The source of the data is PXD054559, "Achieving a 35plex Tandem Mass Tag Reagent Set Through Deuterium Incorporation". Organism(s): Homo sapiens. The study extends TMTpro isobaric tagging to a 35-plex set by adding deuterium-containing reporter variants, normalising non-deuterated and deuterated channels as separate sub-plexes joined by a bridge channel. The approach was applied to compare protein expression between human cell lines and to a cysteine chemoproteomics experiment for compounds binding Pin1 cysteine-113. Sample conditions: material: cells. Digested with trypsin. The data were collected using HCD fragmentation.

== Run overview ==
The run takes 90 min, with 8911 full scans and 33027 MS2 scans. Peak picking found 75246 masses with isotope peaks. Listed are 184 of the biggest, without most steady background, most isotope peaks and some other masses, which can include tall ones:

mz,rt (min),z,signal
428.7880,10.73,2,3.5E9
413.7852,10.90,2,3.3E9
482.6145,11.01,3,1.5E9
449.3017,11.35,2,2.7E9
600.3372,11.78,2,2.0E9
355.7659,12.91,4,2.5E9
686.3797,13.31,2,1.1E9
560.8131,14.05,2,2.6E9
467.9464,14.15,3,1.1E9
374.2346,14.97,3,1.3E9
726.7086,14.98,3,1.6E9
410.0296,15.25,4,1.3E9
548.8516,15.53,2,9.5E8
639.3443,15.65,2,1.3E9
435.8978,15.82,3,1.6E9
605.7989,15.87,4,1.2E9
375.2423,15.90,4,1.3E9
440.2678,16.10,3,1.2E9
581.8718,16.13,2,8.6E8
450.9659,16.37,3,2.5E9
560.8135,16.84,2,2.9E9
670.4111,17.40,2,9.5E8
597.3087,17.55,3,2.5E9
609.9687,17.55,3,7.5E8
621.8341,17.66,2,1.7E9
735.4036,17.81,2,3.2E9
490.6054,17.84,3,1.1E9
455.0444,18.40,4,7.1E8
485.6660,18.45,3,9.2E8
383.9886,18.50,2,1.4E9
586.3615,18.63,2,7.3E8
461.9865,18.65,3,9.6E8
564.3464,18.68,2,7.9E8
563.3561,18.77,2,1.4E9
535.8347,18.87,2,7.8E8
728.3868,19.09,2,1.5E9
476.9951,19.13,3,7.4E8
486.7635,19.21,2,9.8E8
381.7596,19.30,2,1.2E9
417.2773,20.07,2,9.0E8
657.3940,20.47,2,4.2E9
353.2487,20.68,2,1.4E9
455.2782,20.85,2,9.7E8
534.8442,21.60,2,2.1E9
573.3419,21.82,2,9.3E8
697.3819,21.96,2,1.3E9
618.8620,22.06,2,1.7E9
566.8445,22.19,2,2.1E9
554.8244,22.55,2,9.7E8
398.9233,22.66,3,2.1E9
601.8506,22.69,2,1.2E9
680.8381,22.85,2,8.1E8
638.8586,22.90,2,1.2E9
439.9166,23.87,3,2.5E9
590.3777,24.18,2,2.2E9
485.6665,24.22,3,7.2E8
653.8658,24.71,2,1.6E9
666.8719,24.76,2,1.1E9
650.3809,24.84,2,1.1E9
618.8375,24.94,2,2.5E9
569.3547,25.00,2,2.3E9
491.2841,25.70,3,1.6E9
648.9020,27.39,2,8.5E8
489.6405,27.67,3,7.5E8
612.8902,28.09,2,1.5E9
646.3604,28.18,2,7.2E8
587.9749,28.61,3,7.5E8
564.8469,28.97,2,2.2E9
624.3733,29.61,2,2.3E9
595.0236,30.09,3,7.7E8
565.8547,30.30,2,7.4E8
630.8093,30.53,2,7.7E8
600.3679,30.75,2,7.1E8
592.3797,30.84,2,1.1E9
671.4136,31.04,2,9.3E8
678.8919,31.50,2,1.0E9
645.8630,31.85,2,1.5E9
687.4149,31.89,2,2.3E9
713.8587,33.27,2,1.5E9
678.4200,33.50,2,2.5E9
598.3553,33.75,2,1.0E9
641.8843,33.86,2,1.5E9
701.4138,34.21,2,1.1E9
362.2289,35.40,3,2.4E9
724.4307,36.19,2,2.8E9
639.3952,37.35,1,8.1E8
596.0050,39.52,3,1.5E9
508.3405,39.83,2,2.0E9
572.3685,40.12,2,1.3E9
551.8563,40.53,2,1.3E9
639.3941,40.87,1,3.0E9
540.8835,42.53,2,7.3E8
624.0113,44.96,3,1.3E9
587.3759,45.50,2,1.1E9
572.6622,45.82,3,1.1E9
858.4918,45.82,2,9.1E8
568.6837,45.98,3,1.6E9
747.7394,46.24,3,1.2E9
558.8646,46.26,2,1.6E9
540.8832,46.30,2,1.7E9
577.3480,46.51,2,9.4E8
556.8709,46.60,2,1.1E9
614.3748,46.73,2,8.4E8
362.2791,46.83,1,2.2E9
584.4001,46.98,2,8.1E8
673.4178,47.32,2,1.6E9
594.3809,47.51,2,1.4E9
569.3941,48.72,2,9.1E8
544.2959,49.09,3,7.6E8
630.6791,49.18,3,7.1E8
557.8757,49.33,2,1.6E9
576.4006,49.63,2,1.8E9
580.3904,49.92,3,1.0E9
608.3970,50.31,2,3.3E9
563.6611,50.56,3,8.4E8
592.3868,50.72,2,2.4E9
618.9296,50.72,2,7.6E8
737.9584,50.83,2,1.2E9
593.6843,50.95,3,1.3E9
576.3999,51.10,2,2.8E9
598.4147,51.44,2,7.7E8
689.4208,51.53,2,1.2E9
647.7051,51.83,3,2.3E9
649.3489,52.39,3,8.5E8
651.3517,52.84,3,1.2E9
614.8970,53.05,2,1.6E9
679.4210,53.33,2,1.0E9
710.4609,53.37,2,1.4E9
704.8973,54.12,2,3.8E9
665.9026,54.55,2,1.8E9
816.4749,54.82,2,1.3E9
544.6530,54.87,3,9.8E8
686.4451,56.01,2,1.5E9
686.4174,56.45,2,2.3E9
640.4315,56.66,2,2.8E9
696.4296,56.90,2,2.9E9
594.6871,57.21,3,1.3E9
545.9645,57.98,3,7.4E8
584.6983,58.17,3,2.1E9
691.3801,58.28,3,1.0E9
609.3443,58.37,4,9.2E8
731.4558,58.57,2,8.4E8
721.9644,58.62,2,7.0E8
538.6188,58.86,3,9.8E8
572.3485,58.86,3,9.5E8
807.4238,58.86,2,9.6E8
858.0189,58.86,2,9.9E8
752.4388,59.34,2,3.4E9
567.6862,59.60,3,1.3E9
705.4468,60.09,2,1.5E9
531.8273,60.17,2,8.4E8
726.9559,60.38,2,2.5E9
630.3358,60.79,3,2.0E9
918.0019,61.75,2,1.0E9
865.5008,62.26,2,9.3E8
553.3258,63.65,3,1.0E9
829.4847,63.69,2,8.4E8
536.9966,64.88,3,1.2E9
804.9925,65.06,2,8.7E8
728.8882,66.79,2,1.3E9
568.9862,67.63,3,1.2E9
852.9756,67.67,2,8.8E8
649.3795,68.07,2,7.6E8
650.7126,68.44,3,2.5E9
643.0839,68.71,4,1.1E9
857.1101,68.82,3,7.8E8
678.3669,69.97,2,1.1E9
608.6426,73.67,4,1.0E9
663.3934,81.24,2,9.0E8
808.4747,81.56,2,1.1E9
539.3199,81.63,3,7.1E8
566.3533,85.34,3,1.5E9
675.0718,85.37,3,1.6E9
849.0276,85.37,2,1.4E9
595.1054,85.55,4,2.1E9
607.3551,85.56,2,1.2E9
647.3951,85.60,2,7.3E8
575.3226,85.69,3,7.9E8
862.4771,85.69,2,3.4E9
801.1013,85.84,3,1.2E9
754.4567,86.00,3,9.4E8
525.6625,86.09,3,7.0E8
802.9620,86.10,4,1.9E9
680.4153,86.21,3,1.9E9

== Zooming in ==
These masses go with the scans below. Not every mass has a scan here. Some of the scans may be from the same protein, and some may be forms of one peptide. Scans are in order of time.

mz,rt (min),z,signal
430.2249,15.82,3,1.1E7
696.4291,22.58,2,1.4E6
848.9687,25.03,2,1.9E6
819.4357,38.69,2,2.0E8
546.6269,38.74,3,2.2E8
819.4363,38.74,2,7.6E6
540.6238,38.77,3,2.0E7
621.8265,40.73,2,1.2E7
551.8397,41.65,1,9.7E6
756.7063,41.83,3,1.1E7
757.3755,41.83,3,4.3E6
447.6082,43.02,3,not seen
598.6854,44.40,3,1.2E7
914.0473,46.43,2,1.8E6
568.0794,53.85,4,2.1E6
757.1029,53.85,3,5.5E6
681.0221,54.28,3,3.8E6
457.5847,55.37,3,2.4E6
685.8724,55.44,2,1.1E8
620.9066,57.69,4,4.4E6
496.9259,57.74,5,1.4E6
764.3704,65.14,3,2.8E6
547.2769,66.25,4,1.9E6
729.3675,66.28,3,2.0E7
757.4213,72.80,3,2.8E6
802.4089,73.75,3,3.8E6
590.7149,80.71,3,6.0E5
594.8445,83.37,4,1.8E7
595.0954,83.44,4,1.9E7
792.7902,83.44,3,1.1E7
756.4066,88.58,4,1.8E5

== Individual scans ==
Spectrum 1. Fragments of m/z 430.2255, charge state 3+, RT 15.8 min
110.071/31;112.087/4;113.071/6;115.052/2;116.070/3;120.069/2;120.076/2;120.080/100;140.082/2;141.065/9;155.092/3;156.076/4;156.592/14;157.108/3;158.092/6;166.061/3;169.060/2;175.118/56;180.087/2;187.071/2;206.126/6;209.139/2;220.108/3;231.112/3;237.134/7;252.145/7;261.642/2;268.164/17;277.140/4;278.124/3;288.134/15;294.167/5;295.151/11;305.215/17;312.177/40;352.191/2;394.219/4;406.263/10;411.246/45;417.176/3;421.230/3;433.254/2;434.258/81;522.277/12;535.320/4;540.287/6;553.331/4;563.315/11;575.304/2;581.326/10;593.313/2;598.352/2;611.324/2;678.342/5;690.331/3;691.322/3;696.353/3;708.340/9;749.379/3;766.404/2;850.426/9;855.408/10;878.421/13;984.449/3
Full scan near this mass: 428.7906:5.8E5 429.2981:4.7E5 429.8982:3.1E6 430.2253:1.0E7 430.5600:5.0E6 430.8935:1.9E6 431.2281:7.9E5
Rank 1: [+304.2071]-EFN[-17.0265]AEVHR (confidence 0.90)
From: Large ribosomal subunit protein uL18 (RPL5, P46777)
Identified fragments:
175.118  y1+
312.177  y2+
156.592  y2++
411.246  y3+
206.126  y3++
540.287  y4+
611.324  y5+
708.340  y6+
855.408  y7+
434.258  b1+
581.326  b2+
678.342  b3+
749.379  b4+
878.421  b5+
157.108  y1-H2O+
158.092  y1-NH3+
294.167  y2-H2O+
295.151  y2-NH3+
394.219  y3-NH3+
522.277  y4-H2O+
261.642  y4-H2O++
593.313  y5-H2O+
690.331  y6-H2O+
563.315  b2-H2O+
406.263  a1+
553.331  a2+
850.426  a5+
141.065  int(N[-17.0265]A-CO)
169.060  int(N[-17.0265]A)
209.139  int(VH-CO)
237.134  int(VH)
110.071  immonium H
112.087  immonium R-NH3
120.080  immonium F
305.215  tag ion

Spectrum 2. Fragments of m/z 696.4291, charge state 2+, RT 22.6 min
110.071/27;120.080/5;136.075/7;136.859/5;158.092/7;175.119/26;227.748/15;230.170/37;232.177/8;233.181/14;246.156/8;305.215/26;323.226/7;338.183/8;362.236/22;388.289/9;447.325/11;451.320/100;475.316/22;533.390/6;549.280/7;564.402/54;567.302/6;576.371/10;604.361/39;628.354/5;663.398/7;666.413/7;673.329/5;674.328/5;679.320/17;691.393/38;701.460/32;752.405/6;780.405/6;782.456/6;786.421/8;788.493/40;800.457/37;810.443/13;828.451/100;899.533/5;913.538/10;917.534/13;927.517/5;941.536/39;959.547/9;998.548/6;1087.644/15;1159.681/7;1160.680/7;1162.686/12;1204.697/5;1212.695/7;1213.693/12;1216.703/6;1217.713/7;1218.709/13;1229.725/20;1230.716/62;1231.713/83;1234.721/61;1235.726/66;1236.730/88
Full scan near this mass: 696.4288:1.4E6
Rank 1: [+304.2071]-GLESHIK[+304.2071] (confidence 0.99)
From: Protein Njmu-R1 (C17orf75, Q9HAS0)
Identified fragments:
451.320  y1+
564.402  y2+
701.460  y3+
788.493  y4+
917.534  y5+
362.236  b1+
475.316  b2+
604.361  b3+
691.393  b4+
828.451  b5+
941.536  b6+
899.533  y5-H2O+
810.443  b5-H2O+
447.325  a2+
576.371  a3+
663.398  a4+
800.457  a5+
913.538  a6+
338.183  int(SHI)
110.071  immonium H
305.215  tag ion

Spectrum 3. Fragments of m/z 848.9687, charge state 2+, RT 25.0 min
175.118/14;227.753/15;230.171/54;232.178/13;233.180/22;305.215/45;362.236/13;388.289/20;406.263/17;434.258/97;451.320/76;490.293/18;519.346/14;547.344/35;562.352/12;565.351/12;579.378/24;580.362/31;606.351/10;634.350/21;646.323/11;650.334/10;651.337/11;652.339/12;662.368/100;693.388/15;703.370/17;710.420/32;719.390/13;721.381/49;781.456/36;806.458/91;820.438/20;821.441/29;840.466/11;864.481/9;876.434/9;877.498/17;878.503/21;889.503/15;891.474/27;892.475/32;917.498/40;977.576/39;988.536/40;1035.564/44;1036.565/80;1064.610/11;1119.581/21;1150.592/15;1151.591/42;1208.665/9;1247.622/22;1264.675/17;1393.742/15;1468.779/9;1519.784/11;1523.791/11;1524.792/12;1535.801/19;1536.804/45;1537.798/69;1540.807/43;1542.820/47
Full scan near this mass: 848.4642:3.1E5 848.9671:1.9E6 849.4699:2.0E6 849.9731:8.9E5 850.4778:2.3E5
Rank 1: [+304.2071]-ELN[+0.9840]GTAPEEK[+304.2071] (confidence 0.99)
From: Phospholipase A-2-activating protein (PLAA, Q9Y263)
Identified fragments:
451.320  y1+
580.362  y2+
806.458  y4+
877.498  y5+
1035.564  y7+
1150.592  y8+
434.258  b1+
547.344  b2+
662.368  b3+
719.390  b4+
820.438  b5+
891.474  b6+
988.536  b7+
562.352  y2-H2O+
406.263  a1+
519.346  a2+
305.215  tag ion

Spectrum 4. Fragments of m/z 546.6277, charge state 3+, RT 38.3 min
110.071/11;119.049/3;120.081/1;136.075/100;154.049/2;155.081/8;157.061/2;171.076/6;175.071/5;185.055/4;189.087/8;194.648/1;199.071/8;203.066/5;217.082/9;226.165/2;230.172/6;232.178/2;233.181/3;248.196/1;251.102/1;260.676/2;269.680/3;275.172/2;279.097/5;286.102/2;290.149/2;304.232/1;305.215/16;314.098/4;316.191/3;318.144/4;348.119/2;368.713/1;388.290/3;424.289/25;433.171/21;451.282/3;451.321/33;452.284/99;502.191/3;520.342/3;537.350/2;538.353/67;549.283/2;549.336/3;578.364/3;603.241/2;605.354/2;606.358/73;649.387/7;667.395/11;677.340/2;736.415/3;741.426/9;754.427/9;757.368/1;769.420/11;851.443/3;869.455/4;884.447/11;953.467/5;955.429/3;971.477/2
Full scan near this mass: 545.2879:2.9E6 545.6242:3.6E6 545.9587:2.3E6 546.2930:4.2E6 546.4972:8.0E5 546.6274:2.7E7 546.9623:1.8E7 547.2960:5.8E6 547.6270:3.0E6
Rank 1: [+304.2071]-FPGYDSESK[+304.2071] (confidence 0.99)
From: Large ribosomal subunit protein uL18 (RPL5, P46777)
Identified fragments:
451.321  y1+
226.165  y1++
538.353  y2+
269.680  y2++
667.395  y3+
754.427  y4+
869.455  y5+
452.284  b1+
549.336  b2+
606.358  b3+
769.420  b4+
884.447  b5+
971.477  b6+
520.342  y2-H2O+
260.676  y2-H2O++
649.387  y3-H2O+
736.415  y4-H2O+
368.713  y4-H2O++
851.443  y5-H2O+
953.467  b6-H2O+
424.289  a1+
578.364  a3+
741.426  a4+
155.081  int(PG)
175.071  int(DS-CO)
185.055  int(DS-H2O)
189.087  int(SE-CO)
199.071  int(SE-H2O)
203.066  int(DS)
217.082  int(SE)
251.102  int(YD-CO)
279.097  int(YD)
318.144  int(PGY)
433.171  int(PGYD)
120.081  immonium F
136.075  immonium Y
305.215  tag ion

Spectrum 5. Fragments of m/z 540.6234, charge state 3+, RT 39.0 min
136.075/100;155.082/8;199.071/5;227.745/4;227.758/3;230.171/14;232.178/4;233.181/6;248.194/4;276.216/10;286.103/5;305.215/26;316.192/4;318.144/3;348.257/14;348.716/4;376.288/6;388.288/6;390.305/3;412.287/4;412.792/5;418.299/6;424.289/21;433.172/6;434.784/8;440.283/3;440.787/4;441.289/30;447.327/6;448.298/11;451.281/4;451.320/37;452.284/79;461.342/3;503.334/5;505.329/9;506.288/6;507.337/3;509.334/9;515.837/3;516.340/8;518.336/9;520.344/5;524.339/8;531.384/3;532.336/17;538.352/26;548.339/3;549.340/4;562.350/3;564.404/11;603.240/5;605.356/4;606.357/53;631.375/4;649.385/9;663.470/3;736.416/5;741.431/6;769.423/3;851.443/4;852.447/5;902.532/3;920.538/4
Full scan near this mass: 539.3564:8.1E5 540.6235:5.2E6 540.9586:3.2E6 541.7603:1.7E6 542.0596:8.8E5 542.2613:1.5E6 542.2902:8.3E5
Relative to scan 4, this peptide measures about 18.01 Da lighter. Shared peaks include scan 4's b1+, b2+, b3+, b4+, y1+ and y2+. Moved by the same mass: scan 4's y3+ to 649.385, y4+ to 736.416, y5+ to 851.443.
Rank 1: [+304.2071]-FPGYDSE[-18.0106]SK[+304.2071] (confidence 0.80); or [+304.2071]-FPGYDS[-18.0106]ESK[+304.2071] (confidence 0.05)
From: Large ribosomal subunit protein uL18 (RPL5, P46777)
Identified fragments, assuming the first:
451.320  y1+
538.352  y2+
649.385  y3+
736.416  y4+
851.443  y5+
452.284  b1+
549.340  b2+
606.357  b3+
769.423  b4+
520.344  y2-H2O+
631.375  y3-H2O+
316.192  y3-H2O++
424.289  a1+
741.431  a4+
155.082  int(PG)
199.071  int(SE[-18.0106])
286.103  int(SE[-18.0106]S)
318.144  int(PGY)
433.172  int(PGYD)
136.075  immonium Y
305.215  tag ion

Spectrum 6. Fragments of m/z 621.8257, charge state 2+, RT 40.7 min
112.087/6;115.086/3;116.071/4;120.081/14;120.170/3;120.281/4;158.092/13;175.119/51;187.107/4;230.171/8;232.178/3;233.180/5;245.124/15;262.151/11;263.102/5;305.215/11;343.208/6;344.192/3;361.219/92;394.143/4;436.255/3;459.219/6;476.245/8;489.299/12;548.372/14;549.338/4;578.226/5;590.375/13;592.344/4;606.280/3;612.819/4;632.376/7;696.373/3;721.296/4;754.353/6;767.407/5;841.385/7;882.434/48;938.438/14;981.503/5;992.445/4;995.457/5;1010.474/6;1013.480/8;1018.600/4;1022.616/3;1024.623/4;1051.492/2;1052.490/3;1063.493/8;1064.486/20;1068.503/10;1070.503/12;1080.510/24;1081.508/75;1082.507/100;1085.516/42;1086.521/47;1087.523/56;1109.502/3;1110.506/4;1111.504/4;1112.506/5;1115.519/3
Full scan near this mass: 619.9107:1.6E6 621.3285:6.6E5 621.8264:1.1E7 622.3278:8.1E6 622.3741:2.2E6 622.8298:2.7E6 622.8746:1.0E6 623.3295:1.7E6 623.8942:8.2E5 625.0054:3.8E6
Rank 1: [+304.2071]-PSMFDVSR (confidence 0.99)
From: Heat shock protein 75 kDa, mitochondrial (TRAP1, Q12931)
Identified fragments:
175.119  y1+
262.151  y2+
361.219  y3+
476.245  y4+
754.353  y6+
841.385  y7+
489.299  b2+
767.407  b4+
882.434  b5+
981.503  b6+
158.092  y1-NH3+
245.124  y2-NH3+
343.208  y3-H2O+
344.192  y3-NH3+
459.219  y4-NH3+
592.344  a3+
612.819  precursor-H2O++
394.143  int(MFD)
112.087  immonium R-NH3
120.081  immonium F
305.215  tag ion

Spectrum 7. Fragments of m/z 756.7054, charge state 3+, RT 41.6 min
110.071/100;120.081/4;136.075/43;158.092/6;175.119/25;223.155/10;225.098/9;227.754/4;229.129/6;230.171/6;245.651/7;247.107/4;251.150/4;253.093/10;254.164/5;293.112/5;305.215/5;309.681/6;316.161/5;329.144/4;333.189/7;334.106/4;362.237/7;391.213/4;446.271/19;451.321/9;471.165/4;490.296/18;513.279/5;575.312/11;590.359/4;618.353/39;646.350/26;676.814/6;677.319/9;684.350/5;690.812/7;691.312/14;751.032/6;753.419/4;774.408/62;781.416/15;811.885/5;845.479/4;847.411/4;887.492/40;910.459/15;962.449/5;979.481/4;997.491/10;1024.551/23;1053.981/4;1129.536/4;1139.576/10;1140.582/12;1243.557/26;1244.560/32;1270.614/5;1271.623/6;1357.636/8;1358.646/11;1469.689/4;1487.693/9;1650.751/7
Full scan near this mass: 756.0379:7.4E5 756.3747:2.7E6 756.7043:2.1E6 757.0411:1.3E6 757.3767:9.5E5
Rank 1: [+304.2071]-GQQYESMDHIQAELSAR with an M+1 precursor (confidence 0.99)
From: eEF1A lysine and N-terminal methyltransferase (METTL13, Q8N6R0)
Identified fragments:
175.119  y1+
333.189  y3+
446.271  y4+
575.312  y5+
646.350  y6+
774.408  y7+
887.492  y8+
1024.551  y9+
1139.576  y10+
1270.614  y11+
362.237  b1+
490.296  b2+
618.353  b3+
781.416  b4+
910.459  b5+
997.491  b6+
1243.557  b8+
690.812  b9++
158.092  y1-NH3+
229.129  y2-NH3+
316.161  y3-NH3+
979.481  b6-H2O+
590.359  a3+
753.419  a4+
223.155  int(HI-CO)
225.098  int(DH-CO)
251.150  int(HI)
253.093  int(DH)
293.112  int(YE)
329.144  int(QAE)
334.106  int(SMD)
471.165  int(SMDH)
110.071  immonium H
136.075  immonium Y
305.215  tag ion
691.312  b9++ iso1
1140.582  y10+ iso1
1244.560  b8+ iso1
1271.623  y11+ iso1

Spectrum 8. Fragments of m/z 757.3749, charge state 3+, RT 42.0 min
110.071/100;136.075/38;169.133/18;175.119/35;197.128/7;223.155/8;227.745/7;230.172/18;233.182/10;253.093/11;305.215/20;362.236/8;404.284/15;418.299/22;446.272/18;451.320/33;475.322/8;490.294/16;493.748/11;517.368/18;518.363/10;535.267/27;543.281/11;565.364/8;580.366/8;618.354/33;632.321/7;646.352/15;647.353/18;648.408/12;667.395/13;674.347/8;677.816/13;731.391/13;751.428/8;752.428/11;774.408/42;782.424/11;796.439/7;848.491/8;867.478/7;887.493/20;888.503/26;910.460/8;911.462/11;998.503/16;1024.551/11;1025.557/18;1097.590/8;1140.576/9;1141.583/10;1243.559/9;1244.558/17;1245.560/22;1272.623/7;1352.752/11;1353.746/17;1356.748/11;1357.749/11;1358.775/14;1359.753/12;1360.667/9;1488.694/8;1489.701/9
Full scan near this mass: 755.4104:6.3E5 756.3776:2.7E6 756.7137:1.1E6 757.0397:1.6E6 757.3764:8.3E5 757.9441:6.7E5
Rank 1: [+304.2071]-GQQYESMDHIQAELSAR with an M+3 precursor (confidence 0.99)
From: eEF1A lysine and N-terminal methyltransferase (METTL13, Q8N6R0)
Identified fragments:
175.119  y1+
446.272  y4+
646.352  y6+
774.408  y7+
887.493  y8+
1024.551  y9+
362.236  b1+
490.294  b2+
618.354  b3+
910.460  b5+
1243.559  b8+
110.071  immonium H
136.075  immonium Y
305.215  tag ion
647.353  y6+ iso1
888.503  y8+ iso1
911.462  b5+ iso1
1025.557  y9+ iso1
1244.558  b8+ iso1
1245.560  b8+ iso2

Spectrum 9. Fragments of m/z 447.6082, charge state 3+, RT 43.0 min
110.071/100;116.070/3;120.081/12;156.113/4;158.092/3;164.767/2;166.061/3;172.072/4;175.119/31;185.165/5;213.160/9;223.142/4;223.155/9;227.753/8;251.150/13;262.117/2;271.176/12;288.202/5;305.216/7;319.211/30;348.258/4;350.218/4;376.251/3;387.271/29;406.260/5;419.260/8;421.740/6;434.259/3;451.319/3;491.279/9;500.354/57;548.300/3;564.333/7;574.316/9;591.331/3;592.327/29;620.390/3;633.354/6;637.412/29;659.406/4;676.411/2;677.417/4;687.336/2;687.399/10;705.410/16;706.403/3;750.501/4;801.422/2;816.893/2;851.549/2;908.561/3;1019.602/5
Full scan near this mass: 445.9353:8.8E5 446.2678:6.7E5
Rank 1: unknown

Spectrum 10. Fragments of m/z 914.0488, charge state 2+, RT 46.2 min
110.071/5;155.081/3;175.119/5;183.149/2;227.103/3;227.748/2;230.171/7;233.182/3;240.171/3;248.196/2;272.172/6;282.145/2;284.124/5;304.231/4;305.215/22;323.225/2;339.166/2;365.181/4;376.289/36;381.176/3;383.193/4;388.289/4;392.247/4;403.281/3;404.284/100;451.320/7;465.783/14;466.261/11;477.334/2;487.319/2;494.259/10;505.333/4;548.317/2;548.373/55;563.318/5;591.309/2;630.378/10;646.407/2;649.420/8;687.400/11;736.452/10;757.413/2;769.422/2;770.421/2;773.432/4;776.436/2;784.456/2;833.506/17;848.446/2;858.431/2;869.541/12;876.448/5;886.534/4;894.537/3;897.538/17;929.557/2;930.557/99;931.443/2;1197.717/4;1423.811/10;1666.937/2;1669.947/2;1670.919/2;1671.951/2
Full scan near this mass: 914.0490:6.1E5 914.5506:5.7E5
Rank 1: [+304.2071]-VPEGPIPPSTPK[+304.2071] (confidence 0.99)
From: Beta-galactosidase (GLB1, P16278)
Identified fragments:
451.320  y1+
548.373  y2+
649.420  y3+
736.452  y4+
833.506  y5+
930.557  y6+
465.783  y6++
1197.717  y9+
1423.811  y11+
404.284  b1+
630.378  b3+
687.400  b4+
784.456  b5+
897.538  b6+
376.289  a1+
869.541  a6+
155.081  int(GP)
227.103  int(PE)
282.145  int(PPS)
284.124  int(PEG)
381.176  int(PEGP)
383.193  int(PPST)
494.259  int(PEGPI)
591.309  int(PEGPIP)
305.215  tag ion

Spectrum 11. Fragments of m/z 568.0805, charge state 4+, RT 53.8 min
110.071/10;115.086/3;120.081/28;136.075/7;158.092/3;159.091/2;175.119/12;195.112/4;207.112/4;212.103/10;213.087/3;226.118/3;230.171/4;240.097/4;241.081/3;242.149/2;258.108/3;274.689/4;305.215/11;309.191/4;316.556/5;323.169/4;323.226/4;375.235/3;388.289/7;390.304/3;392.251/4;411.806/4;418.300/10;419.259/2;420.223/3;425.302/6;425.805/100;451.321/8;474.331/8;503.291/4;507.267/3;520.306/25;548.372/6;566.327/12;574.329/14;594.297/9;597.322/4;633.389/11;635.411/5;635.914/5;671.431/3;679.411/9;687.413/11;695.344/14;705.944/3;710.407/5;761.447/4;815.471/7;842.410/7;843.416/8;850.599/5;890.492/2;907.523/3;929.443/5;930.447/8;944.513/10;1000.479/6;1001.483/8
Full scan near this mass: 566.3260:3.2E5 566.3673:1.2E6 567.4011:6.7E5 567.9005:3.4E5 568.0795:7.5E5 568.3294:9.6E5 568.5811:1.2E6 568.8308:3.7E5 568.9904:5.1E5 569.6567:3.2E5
Rank 1: [+304.2071]-LK[+304.2071]PPPQASFTSNAFR (confidence 0.99)
From: Ashwin (C2orf49, Q9BVC5)
Identified fragments:
175.119  y1+
507.267  y4+
594.297  y5+
695.344  y6+
842.410  y7+
929.443  y8+
1000.479  y9+
418.300  b1+
850.599  b2+
425.805  b2++
474.331  b3++
635.411  b6++
158.092  y1-NH3+
705.944  b8-NH3++
390.304  a1+
195.112  int(PP)
226.118  int(PQ)
323.169  int(PPQ)
420.223  int(PPPQ)
120.081  immonium F
305.215  tag ion
635.914  b6++ iso1

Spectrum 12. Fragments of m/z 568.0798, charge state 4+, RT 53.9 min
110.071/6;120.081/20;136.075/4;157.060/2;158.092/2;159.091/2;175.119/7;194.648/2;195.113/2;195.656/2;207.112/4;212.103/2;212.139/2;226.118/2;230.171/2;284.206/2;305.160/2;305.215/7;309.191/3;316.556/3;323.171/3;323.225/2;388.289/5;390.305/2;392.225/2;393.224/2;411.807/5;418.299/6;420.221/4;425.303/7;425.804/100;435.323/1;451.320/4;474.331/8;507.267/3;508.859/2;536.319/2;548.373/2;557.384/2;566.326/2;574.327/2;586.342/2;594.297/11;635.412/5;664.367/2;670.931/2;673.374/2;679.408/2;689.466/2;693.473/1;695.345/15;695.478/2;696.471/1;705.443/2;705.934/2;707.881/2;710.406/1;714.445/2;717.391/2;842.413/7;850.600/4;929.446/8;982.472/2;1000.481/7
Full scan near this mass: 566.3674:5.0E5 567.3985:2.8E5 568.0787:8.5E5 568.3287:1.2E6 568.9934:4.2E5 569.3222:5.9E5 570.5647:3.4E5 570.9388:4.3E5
Same precursor as scan 11 and at about the same time. Recurring here: scan 11's b6++, y1+, y4+, y5+, y6+, y7+, y8+ and y9+.
Rank 1: [+304.2071]-LK[+304.2071]PPPQASFTSNAFR (confidence 0.99)
From: Ashwin (C2orf49, Q9BVC5)
Identified fragments:
175.119  y1+
393.224  y3+
507.267  y4+
594.297  y5+
695.345  y6+
842.413  y7+
929.446  y8+
1000.481  y9+
418.299  b1+
850.600  b2+
425.804  b2++
474.331  b3++
635.412  b6++
670.931  b7++
714.445  b8++
158.092  y1-NH3+
305.160  y2-NH3+
982.472  y9-H2O+
705.443  b8-H2O++
705.934  b8-NH3++
390.305  a1+
195.113  int(PP)
226.118  int(PQ)
323.171  int(PPQ)
420.221  int(PPPQ)
120.081  immonium F
305.215  tag ion

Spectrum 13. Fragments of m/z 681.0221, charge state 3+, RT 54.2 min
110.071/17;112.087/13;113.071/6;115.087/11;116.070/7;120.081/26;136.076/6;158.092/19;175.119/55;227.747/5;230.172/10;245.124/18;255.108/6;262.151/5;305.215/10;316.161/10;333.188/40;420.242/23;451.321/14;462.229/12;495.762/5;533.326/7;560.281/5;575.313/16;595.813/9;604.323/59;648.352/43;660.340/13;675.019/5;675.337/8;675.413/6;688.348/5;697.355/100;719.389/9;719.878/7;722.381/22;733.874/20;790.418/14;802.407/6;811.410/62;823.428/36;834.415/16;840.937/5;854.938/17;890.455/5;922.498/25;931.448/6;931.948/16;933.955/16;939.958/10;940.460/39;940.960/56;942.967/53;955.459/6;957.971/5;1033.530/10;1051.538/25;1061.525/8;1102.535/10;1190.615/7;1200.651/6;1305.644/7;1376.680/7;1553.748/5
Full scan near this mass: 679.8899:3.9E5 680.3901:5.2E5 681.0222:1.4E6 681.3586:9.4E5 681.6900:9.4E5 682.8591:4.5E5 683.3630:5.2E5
Rank 1: [+304.2071]-DLDADREVTFLEASR (confidence 0.99)
From: Ras-related protein Rab-4A (RAB4A, P20338)
Identified fragments:
175.119  y1+
262.151  y2+
333.188  y3+
462.229  y4+
575.313  y5+
722.381  y6+
823.428  y7+
922.498  y8+
1051.538  y9+
604.323  y10++
697.355  y12++
811.410  y14++
420.242  b1+
533.326  b2+
648.352  b3+
719.389  b4+
834.415  b5+
495.762  b6++
560.281  b7++
660.340  b9++
733.874  b10++
790.418  b11++
854.938  b12++
890.455  b13++
158.092  y1-NH3+
245.124  y2-NH3+
316.161  y3-NH3+
1033.530  y9-H2O+
1190.615  y10-NH3+
595.813  y10-NH3++
1305.644  y11-NH3+
1376.680  y12-NH3+
688.348  y12-H2O++
802.407  y14-H2O++
1102.535  b7-NH3+
675.019  precursor-H2O+++
112.087  immonium R-NH3
120.081  immonium F
305.215  tag ion

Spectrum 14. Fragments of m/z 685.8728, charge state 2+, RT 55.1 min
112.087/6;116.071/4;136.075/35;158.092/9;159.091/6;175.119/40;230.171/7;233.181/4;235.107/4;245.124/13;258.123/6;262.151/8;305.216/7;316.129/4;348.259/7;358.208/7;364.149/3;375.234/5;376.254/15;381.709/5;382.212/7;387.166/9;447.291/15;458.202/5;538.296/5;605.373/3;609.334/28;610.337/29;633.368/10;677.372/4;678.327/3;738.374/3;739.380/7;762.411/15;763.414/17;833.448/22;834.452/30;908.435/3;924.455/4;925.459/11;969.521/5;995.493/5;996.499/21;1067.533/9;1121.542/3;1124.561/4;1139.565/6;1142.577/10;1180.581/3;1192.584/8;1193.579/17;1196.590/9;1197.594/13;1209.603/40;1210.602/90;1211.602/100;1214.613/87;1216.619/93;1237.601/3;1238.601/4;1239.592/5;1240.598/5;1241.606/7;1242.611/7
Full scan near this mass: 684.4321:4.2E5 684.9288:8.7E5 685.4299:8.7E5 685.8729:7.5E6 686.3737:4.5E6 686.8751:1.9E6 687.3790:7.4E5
Rank 1: [+304.2071]-AAWEAYLSR (confidence 0.99)
From: Uridine 5'-monophosphate synthase (UMPS, P11172)
Identified fragments:
175.119  y1+
262.151  y2+
375.234  y3+
538.296  y4+
609.334  y5+
738.374  y6+
924.455  y7+
995.493  y8+
376.254  b1+
447.291  b2+
633.368  b3+
762.411  b4+
833.448  b5+
996.499  b6+
158.092  y1-NH3+
245.124  y2-NH3+
358.208  y3-NH3+
348.259  a1+
605.373  a3+
364.149  int(EAY)
387.166  int(AWE)
458.202  int(AWEA)
112.087  immonium R-NH3
136.075  immonium Y
159.091  immonium W
305.216  tag ion

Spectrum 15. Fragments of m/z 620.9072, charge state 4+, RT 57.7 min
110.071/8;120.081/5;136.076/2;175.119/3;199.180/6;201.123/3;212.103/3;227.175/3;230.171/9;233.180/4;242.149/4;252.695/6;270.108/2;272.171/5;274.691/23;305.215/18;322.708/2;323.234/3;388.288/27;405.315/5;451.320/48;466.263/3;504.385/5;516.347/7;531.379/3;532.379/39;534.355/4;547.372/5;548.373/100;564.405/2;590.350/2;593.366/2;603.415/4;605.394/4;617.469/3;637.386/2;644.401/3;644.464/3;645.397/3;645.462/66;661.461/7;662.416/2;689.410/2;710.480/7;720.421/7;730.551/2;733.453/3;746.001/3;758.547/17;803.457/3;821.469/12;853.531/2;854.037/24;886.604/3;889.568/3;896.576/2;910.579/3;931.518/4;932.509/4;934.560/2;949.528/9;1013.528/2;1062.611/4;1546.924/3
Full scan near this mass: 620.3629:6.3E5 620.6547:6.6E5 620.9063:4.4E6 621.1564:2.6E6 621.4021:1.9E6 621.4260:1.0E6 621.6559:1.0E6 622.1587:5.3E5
Rank 1: K[+304.2071]VLIQTK[+304.2071]ATDILPK[+304.2071] (confidence 0.95)
From: Heat shock protein 75 kDa, mitochondrial (TRAP1, Q12931)
Identified fragments:
451.320  y1+
548.373  y2+
274.691  y2++
661.461  y3+
889.568  y5+
532.379  b2+
645.462  b3+
323.234  b3++
758.547  b4+
886.604  b5+
710.480  b7++
746.001  b8++
854.037  b10++
910.579  b11++
405.315  a1+
504.385  a2+
617.469  a3+
730.551  a4+
199.180  int(LI-CO)
227.175  int(LI)
242.149  int(IQ)
516.347  int(TK[+304.2071]-H2O)
534.355  int(TK[+304.2071])
605.394  int(TK[+304.2071]A)
644.401  int(QTK[+304.2071]-H2O)
662.416  int(QTK[+304.2071])
720.421  int(K[+304.2071]ATD)
733.453  int(QTK[+304.2071]A)
305.215  tag ion

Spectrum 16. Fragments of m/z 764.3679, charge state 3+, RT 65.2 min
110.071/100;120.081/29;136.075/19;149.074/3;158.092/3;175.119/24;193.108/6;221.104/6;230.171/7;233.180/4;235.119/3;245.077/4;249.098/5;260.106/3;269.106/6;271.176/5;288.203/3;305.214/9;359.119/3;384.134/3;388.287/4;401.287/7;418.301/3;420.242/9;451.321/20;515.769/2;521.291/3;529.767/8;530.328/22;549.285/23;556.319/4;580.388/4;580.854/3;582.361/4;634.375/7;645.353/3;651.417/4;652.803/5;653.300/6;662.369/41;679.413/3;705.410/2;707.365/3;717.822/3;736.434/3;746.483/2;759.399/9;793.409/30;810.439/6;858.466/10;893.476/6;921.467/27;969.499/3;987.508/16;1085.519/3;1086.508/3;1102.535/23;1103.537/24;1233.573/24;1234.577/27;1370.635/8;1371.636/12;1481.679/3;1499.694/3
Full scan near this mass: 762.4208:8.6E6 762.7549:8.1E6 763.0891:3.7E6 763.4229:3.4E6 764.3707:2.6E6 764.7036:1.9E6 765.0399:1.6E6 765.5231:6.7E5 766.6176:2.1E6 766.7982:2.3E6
Rank 1: [+304.2071]-DELMQHMDEVNDELIR (confidence 0.99)
From: Epidermal growth factor receptor kinase substrate 8-like protein 2 (EPS8L2, Q9H6S3)
Identified fragments:
175.119  y1+
288.203  y2+
401.287  y3+
530.328  y4+
645.353  y5+
759.399  y6+
858.466  y7+
987.508  y8+
1102.535  y9+
1233.573  y10+
1370.635  y11+
420.242  b1+
549.285  b2+
662.369  b3+
793.409  b4+
921.467  b5+
529.767  b6++
652.803  b8++
158.092  y1-NH3+
271.176  y2-NH3+
969.499  y8-H2O+
1085.519  y9-NH3+
1481.679  y12-NH3+
521.291  a2+
634.375  a3+
893.476  a5+
245.077  int(DE)
260.106  int(MQ)
269.106  int(HM)
359.119  int(NDE)
384.134  int(HMD)
110.071  immonium H
305.214  tag ion
653.300  b8++ iso1
1103.537  y9+ iso1
1234.577  y10+ iso1
1371.636  y11+ iso1

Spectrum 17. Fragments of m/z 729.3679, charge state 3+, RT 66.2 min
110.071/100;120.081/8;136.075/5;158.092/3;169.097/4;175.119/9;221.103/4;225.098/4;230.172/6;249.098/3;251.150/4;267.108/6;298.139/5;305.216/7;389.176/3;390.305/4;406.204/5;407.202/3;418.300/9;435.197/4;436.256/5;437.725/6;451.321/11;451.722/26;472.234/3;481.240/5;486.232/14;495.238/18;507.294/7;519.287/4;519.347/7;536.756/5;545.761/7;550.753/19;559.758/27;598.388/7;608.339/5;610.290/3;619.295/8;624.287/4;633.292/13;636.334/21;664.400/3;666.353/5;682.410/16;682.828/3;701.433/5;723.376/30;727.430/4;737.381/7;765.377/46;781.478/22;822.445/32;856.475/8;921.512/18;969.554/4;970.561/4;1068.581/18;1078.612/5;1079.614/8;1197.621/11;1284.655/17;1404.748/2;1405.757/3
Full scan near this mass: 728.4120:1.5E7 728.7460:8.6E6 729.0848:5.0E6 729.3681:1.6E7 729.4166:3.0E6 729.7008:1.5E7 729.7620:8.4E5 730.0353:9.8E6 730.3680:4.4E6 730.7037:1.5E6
Rank 1: [+304.2071]-MAEEHSEFVVGFISGSR (confidence 0.99)
From: Uridine 5'-monophosphate synthase (UMPS, P11172)
Identified fragments:
175.119  y1+
406.204  y4+
519.287  y5+
666.353  y6+
723.376  y7+
822.445  y8+
921.512  y9+
1068.581  y10+
1197.621  y11+
1284.655  y12+
436.256  b1+
507.294  b2+
636.334  b3+
765.377  b4+
451.722  b5++
495.238  b6++
559.758  b7++
633.292  b8++
682.828  b9++
158.092  y1-NH3+
389.176  y4-NH3+
486.232  b6-H2O++
550.753  b7-H2O++
624.287  b8-H2O++
608.339  a3+
737.381  a4+
225.098  int(HS)
249.098  int(EH-H2O)
267.108  int(EH)
110.071  immonium H
120.081  immonium F
305.216  tag ion

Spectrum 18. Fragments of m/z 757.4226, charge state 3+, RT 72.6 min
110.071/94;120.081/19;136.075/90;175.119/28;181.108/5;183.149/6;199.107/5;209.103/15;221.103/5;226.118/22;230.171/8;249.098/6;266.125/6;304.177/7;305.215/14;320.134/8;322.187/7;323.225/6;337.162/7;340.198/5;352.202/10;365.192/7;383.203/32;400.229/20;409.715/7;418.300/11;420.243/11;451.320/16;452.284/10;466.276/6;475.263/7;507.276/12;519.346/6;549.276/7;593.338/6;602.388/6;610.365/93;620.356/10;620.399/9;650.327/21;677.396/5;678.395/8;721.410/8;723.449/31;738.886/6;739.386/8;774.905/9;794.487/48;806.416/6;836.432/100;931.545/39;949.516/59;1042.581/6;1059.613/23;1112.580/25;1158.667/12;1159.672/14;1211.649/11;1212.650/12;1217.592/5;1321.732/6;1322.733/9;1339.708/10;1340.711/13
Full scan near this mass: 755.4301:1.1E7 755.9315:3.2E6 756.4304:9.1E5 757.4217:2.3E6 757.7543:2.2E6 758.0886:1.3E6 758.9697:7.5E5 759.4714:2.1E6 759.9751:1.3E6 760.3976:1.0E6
Rank 1: [+304.2071]-DSLTDLYVQHAIPLPQR (confidence 0.99)
From: Ashwin (C2orf49, Q9BVC5)
Identified fragments:
175.119  y1+
400.229  y3+
610.365  y5+
723.449  y6+
794.487  y7+
931.545  y8+
466.276  y8++
1059.613  y9+
1158.667  y10+
1321.732  y11+
420.243  b1+
507.276  b2+
620.356  b3+
721.410  b4+
836.432  b5+
949.516  b6+
1112.580  b7+
1211.649  b8+
1339.708  b9+
738.886  b10++
383.203  y3-NH3+
593.338  y5-NH3+
1042.581  y9-NH3+
181.108  int(HA-CO)
209.103  int(HA)
226.118  int(PQ)
266.125  int(QH)
322.187  int(HAI)
337.162  int(QHA)
365.192  int(VQH)
110.071  immonium H
136.075  immonium Y
305.215  tag ion
739.386  b10++ iso1
1159.672  y10+ iso1
1212.650  b8+ iso1
1322.733  y11+ iso1
1340.711  b9+ iso1

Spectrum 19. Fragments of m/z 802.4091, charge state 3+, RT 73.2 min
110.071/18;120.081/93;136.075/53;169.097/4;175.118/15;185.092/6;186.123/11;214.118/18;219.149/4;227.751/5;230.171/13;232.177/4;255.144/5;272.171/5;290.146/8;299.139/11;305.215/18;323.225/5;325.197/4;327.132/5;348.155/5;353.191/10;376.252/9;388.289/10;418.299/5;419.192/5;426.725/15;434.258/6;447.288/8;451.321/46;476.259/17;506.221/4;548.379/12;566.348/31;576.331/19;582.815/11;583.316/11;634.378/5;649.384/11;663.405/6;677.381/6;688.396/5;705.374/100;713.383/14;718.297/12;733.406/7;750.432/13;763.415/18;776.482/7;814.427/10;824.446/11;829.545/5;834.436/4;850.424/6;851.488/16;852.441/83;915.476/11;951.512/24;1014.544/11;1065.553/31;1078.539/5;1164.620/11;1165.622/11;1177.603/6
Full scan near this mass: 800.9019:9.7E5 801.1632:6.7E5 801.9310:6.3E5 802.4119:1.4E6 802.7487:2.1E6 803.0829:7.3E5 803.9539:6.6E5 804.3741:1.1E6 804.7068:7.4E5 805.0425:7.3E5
Rank 1: [+304.2071]-AAEEFVNVYYTTM[+15.9949]DK[+304.2071] (confidence 0.99)
From: NTF2-related export protein 1 (NXT1, Q9UKK6)
Identified fragments:
451.321  y1+
566.348  y2+
713.383  y3+
814.427  y4+
915.476  y5+
1078.539  y6+
376.252  b1+
447.288  b2+
576.331  b3+
705.374  b4+
852.441  b5+
951.512  b6+
1065.553  b7+
1164.620  b8+
649.384  y3-CH4SO+
750.432  y4-CH4SO+
1014.544  y6-CH4SO+
1177.603  y7-CH4SO+
834.436  b5-H2O+
677.381  a4+
824.446  a5+
186.123  int(VN-CO)
214.118  int(VN)
299.139  int(YY-CO)
327.132  int(YY)
120.081  immonium F
136.075  immonium Y
305.215  tag ion
1165.622  b8+ iso1

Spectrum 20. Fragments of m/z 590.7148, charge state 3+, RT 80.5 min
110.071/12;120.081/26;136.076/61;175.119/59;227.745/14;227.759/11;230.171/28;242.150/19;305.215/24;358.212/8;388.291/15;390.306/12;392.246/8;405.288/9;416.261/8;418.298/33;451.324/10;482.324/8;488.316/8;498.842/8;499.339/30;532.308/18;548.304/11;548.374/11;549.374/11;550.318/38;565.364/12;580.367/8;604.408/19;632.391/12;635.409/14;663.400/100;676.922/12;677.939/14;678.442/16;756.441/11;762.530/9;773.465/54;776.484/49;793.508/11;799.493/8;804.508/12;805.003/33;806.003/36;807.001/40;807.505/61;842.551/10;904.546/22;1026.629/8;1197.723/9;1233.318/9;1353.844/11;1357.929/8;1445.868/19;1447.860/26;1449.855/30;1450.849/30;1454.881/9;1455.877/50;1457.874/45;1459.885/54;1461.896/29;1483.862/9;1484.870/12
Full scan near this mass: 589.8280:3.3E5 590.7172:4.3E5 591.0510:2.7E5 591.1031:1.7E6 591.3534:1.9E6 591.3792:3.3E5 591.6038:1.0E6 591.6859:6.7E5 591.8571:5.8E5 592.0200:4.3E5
Rank 1: [+304.2071]-IFK[+304.2071]PLFLQR (confidence 0.98)
From: FAST kinase domain-containing protein 3, mitochondrial (FASTKD3, Q14CZ7)
Identified fragments:
175.119  y1+
416.261  y3+
773.465  y6+
676.922  y8++
418.298  b1+
565.364  b2+
499.339  b3++
604.408  b5++
677.939  b6++
756.441  y6-NH3+
390.306  a1+
358.212  int(PLF)
120.081  immonium F
305.215  tag ion
678.442  b6++ iso1

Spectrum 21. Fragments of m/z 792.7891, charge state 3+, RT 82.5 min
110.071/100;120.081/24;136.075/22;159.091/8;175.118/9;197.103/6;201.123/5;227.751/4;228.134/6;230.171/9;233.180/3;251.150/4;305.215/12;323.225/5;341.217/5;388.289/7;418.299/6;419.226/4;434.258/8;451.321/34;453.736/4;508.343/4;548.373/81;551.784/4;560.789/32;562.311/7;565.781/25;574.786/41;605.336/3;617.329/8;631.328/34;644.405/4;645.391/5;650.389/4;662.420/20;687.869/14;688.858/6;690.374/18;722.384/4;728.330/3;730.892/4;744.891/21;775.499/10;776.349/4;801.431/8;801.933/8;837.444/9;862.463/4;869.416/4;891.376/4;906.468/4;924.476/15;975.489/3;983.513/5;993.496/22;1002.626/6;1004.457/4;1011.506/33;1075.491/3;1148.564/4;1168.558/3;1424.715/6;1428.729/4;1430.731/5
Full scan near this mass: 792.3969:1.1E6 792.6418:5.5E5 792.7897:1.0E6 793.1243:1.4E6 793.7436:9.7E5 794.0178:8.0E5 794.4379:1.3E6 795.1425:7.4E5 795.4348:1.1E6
Rank 1: [+304.2071]-EGAQFSSHLINLLNPK[+304.2071] (confidence 0.99)
From: Phospholipase A-2-activating protein (PLAA, Q9Y263)
Identified fragments:
451.321  y1+
548.373  y2+
662.420  y3+
775.499  y4+
1002.626  y6+
434.258  b1+
562.311  b3+
690.374  b4+
837.444  b5+
924.476  b6+
1011.506  b7+
1148.564  b8+
574.786  b8++
631.328  b9++
687.869  b10++
744.891  b11++
801.431  b12++
644.405  y3-H2O+
645.391  y3-NH3+
906.468  b6-H2O+
993.496  b7-H2O+
565.781  b8-H2O++
983.513  a7+
228.134  int(IN)
251.150  int(HL)
341.217  int(LIN)
110.071  immonium H
120.081  immonium F
305.215  tag ion
801.933  b12++ iso1

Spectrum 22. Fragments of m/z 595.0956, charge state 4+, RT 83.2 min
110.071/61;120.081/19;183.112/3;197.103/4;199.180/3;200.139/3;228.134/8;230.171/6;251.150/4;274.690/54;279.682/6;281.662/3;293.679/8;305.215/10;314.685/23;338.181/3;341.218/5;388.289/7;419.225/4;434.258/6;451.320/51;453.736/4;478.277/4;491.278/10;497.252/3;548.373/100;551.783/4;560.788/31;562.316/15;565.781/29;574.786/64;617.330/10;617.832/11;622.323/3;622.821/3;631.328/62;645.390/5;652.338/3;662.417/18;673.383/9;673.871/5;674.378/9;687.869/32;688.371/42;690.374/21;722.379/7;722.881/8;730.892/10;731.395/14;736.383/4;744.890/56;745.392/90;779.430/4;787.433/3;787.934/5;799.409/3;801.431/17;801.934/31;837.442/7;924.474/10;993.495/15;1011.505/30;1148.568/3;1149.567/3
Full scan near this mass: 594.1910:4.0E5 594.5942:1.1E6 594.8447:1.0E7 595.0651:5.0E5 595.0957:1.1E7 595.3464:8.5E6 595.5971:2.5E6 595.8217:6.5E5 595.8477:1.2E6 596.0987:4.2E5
Rank 1: [+304.2071]-EGAQFSSHLINLLNPK[+304.2071] with an M+1 precursor (confidence 0.99)
From: Phospholipase A-2-activating protein (PLAA, Q9Y263)
Identified fragments:
451.320  y1+
548.373  y2+
274.690  y2++
662.417  y3+
434.258  b1+
491.278  b2+
562.316  b3+
690.374  b4+
837.442  b5+
924.474  b6+
1011.505  b7+
1148.568  b8+
574.786  b8++
631.328  b9++
687.869  b10++
744.890  b11++
801.431  b12++
645.390  y3-NH3+
993.495  b7-H2O+
565.781  b8-H2O++
622.323  b9-H2O++
622.821  b9-NH3++
736.383  b11-NH3++
200.139  int(IN-CO)
228.134  int(IN)
251.150  int(HL)
338.181  int(SHL)
341.218  int(LIN)
478.277  int(HLIN)
110.071  immonium H
120.081  immonium F
305.215  tag ion
688.371  b10++ iso1
745.392  b11++ iso1
801.934  b12++ iso1
1149.567  b8+ iso1

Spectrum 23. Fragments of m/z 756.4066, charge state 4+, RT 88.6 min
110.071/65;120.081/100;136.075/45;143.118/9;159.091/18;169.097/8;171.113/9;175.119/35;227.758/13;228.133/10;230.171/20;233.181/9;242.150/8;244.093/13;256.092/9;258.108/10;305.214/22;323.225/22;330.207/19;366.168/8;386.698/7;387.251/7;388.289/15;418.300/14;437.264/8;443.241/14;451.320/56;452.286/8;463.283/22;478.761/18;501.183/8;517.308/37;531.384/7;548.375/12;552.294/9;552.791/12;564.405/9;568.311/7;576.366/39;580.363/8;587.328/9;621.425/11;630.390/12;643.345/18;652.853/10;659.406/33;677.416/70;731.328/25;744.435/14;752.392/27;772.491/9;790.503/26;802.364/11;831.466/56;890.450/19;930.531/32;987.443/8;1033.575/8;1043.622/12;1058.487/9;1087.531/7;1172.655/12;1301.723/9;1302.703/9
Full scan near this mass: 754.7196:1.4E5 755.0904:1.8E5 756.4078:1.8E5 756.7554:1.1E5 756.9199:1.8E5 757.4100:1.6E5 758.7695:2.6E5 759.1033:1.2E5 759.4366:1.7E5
Rank 1: [+304.2071]-GTITIQDTGIGMTQEELVSNLGTIAR (confidence 0.99)
From: Heat shock protein 75 kDa, mitochondrial (TRAP1, Q12931)
Identified fragments:
175.119  y1+
517.308  y5+
630.390  y6+
744.435  y7+
831.466  y8+
930.531  y9+
1043.622  y10+
1172.655  y11+
1301.723  y12+
463.283  b2+
576.366  b3+
677.416  b4+
790.503  b5+
1033.575  b7+
659.406  b4-H2O+
772.491  b5-H2O+
548.375  a3+
228.133  int(GIG)
305.214  tag ion

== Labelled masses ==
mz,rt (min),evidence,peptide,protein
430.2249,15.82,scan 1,[+304.2071]-EFN[-17.0265]AEVHR,RPL5
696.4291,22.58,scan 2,[+304.2071]-GLESHIK[+304.2071],C17orf75
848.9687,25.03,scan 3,[+304.2071]-ELN[+0.9840]GTAPEEK[+304.2071],PLAA
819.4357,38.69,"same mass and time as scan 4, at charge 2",[+304.2071]-FPGYDSESK[+304.2071],RPL5
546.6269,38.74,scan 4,[+304.2071]-FPGYDSESK[+304.2071],RPL5
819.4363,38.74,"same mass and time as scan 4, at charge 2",[+304.2071]-FPGYDSESK[+304.2071],RPL5
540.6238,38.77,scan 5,[+304.2071]-FPGYDSE[-18.0106]SK[+304.2071] (site uncertain),RPL5
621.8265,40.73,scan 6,[+304.2071]-PSMFDVSR,TRAP1
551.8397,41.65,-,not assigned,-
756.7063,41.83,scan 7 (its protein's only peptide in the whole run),[+304.2071]-GQQYESMDHIQAELSAR with an M+1 precursor,METTL13 (rests on one peptide)
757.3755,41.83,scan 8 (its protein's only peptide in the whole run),[+304.2071]-GQQYESMDHIQAELSAR with an M+3 precursor,METTL13 (rests on one peptide)
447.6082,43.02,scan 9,not assigned,-
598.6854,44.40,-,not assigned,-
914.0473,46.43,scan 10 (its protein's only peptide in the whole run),[+304.2071]-VPEGPIPPSTPK[+304.2071],GLB1 (rests on one peptide)
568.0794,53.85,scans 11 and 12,[+304.2071]-LK[+304.2071]PPPQASFTSNAFR,C2orf49
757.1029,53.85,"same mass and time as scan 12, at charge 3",[+304.2071]-LK[+304.2071]PPPQASFTSNAFR,C2orf49
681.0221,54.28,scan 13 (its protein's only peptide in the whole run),[+304.2071]-DLDADREVTFLEASR,RAB4A (rests on one peptide)
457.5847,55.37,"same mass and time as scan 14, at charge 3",[+304.2071]-AAWEAYLSR,UMPS
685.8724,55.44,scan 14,[+304.2071]-AAWEAYLSR,UMPS
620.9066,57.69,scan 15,K[+304.2071]VLIQTK[+304.2071]ATDILPK[+304.2071],TRAP1
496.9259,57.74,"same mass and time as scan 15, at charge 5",K[+304.2071]VLIQTK[+304.2071]ATDILPK[+304.2071],TRAP1
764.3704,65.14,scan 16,[+304.2071]-DELMQHMDEVNDELIR,EPS8L2
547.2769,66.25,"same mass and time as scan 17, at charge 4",[+304.2071]-MAEEHSEFVVGFISGSR,UMPS
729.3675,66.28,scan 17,[+304.2071]-MAEEHSEFVVGFISGSR,UMPS
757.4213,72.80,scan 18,[+304.2071]-DSLTDLYVQHAIPLPQR,C2orf49
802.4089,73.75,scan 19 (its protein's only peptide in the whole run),[+304.2071]-AAEEFVNVYYTTM[+15.9949]DK[+304.2071],NXT1 (rests on one peptide)
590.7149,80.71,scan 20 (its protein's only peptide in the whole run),[+304.2071]-IFK[+304.2071]PLFLQR,FASTKD3 (rests on one peptide)
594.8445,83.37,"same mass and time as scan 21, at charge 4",[+304.2071]-EGAQFSSHLINLLNPK[+304.2071],PLAA
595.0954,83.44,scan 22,[+304.2071]-EGAQFSSHLINLLNPK[+304.2071] with an M+1 precursor,PLAA
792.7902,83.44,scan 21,[+304.2071]-EGAQFSSHLINLLNPK[+304.2071],PLAA
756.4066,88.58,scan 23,[+304.2071]-GTITIQDTGIGMTQEELVSNLGTIAR,TRAP1

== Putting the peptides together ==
- Scans 1, 4 and 5: 2 peptides of Large ribosomal subunit protein uL18 (RPL5, P46777). These scans cover residues 180-196 of its 297 residues.
- Scans 3, 21 and 22: 2 peptides of Phospholipase A-2-activating protein (PLAA, Q9Y263). These scans cover residues 557-566 and 635-650 of its 795 residues.
- Scans 6, 15 and 23: 3 peptides of Heat shock protein 75 kDa, mitochondrial (TRAP1, Q12931). These scans cover residues 152-177, 350-357 and 369-382 of its 704 residues.
- Scans 11, 12 and 18: 2 peptides of Ashwin (C2orf49, Q9BVC5). These scans cover residues 47-63 and 126-140 of its 232 residues.
- Scans 14 and 17: 2 peptides of Uridine 5'-monophosphate synthase (UMPS, P11172). These scans cover residues 389-405 and 469-477 of its 480 residues.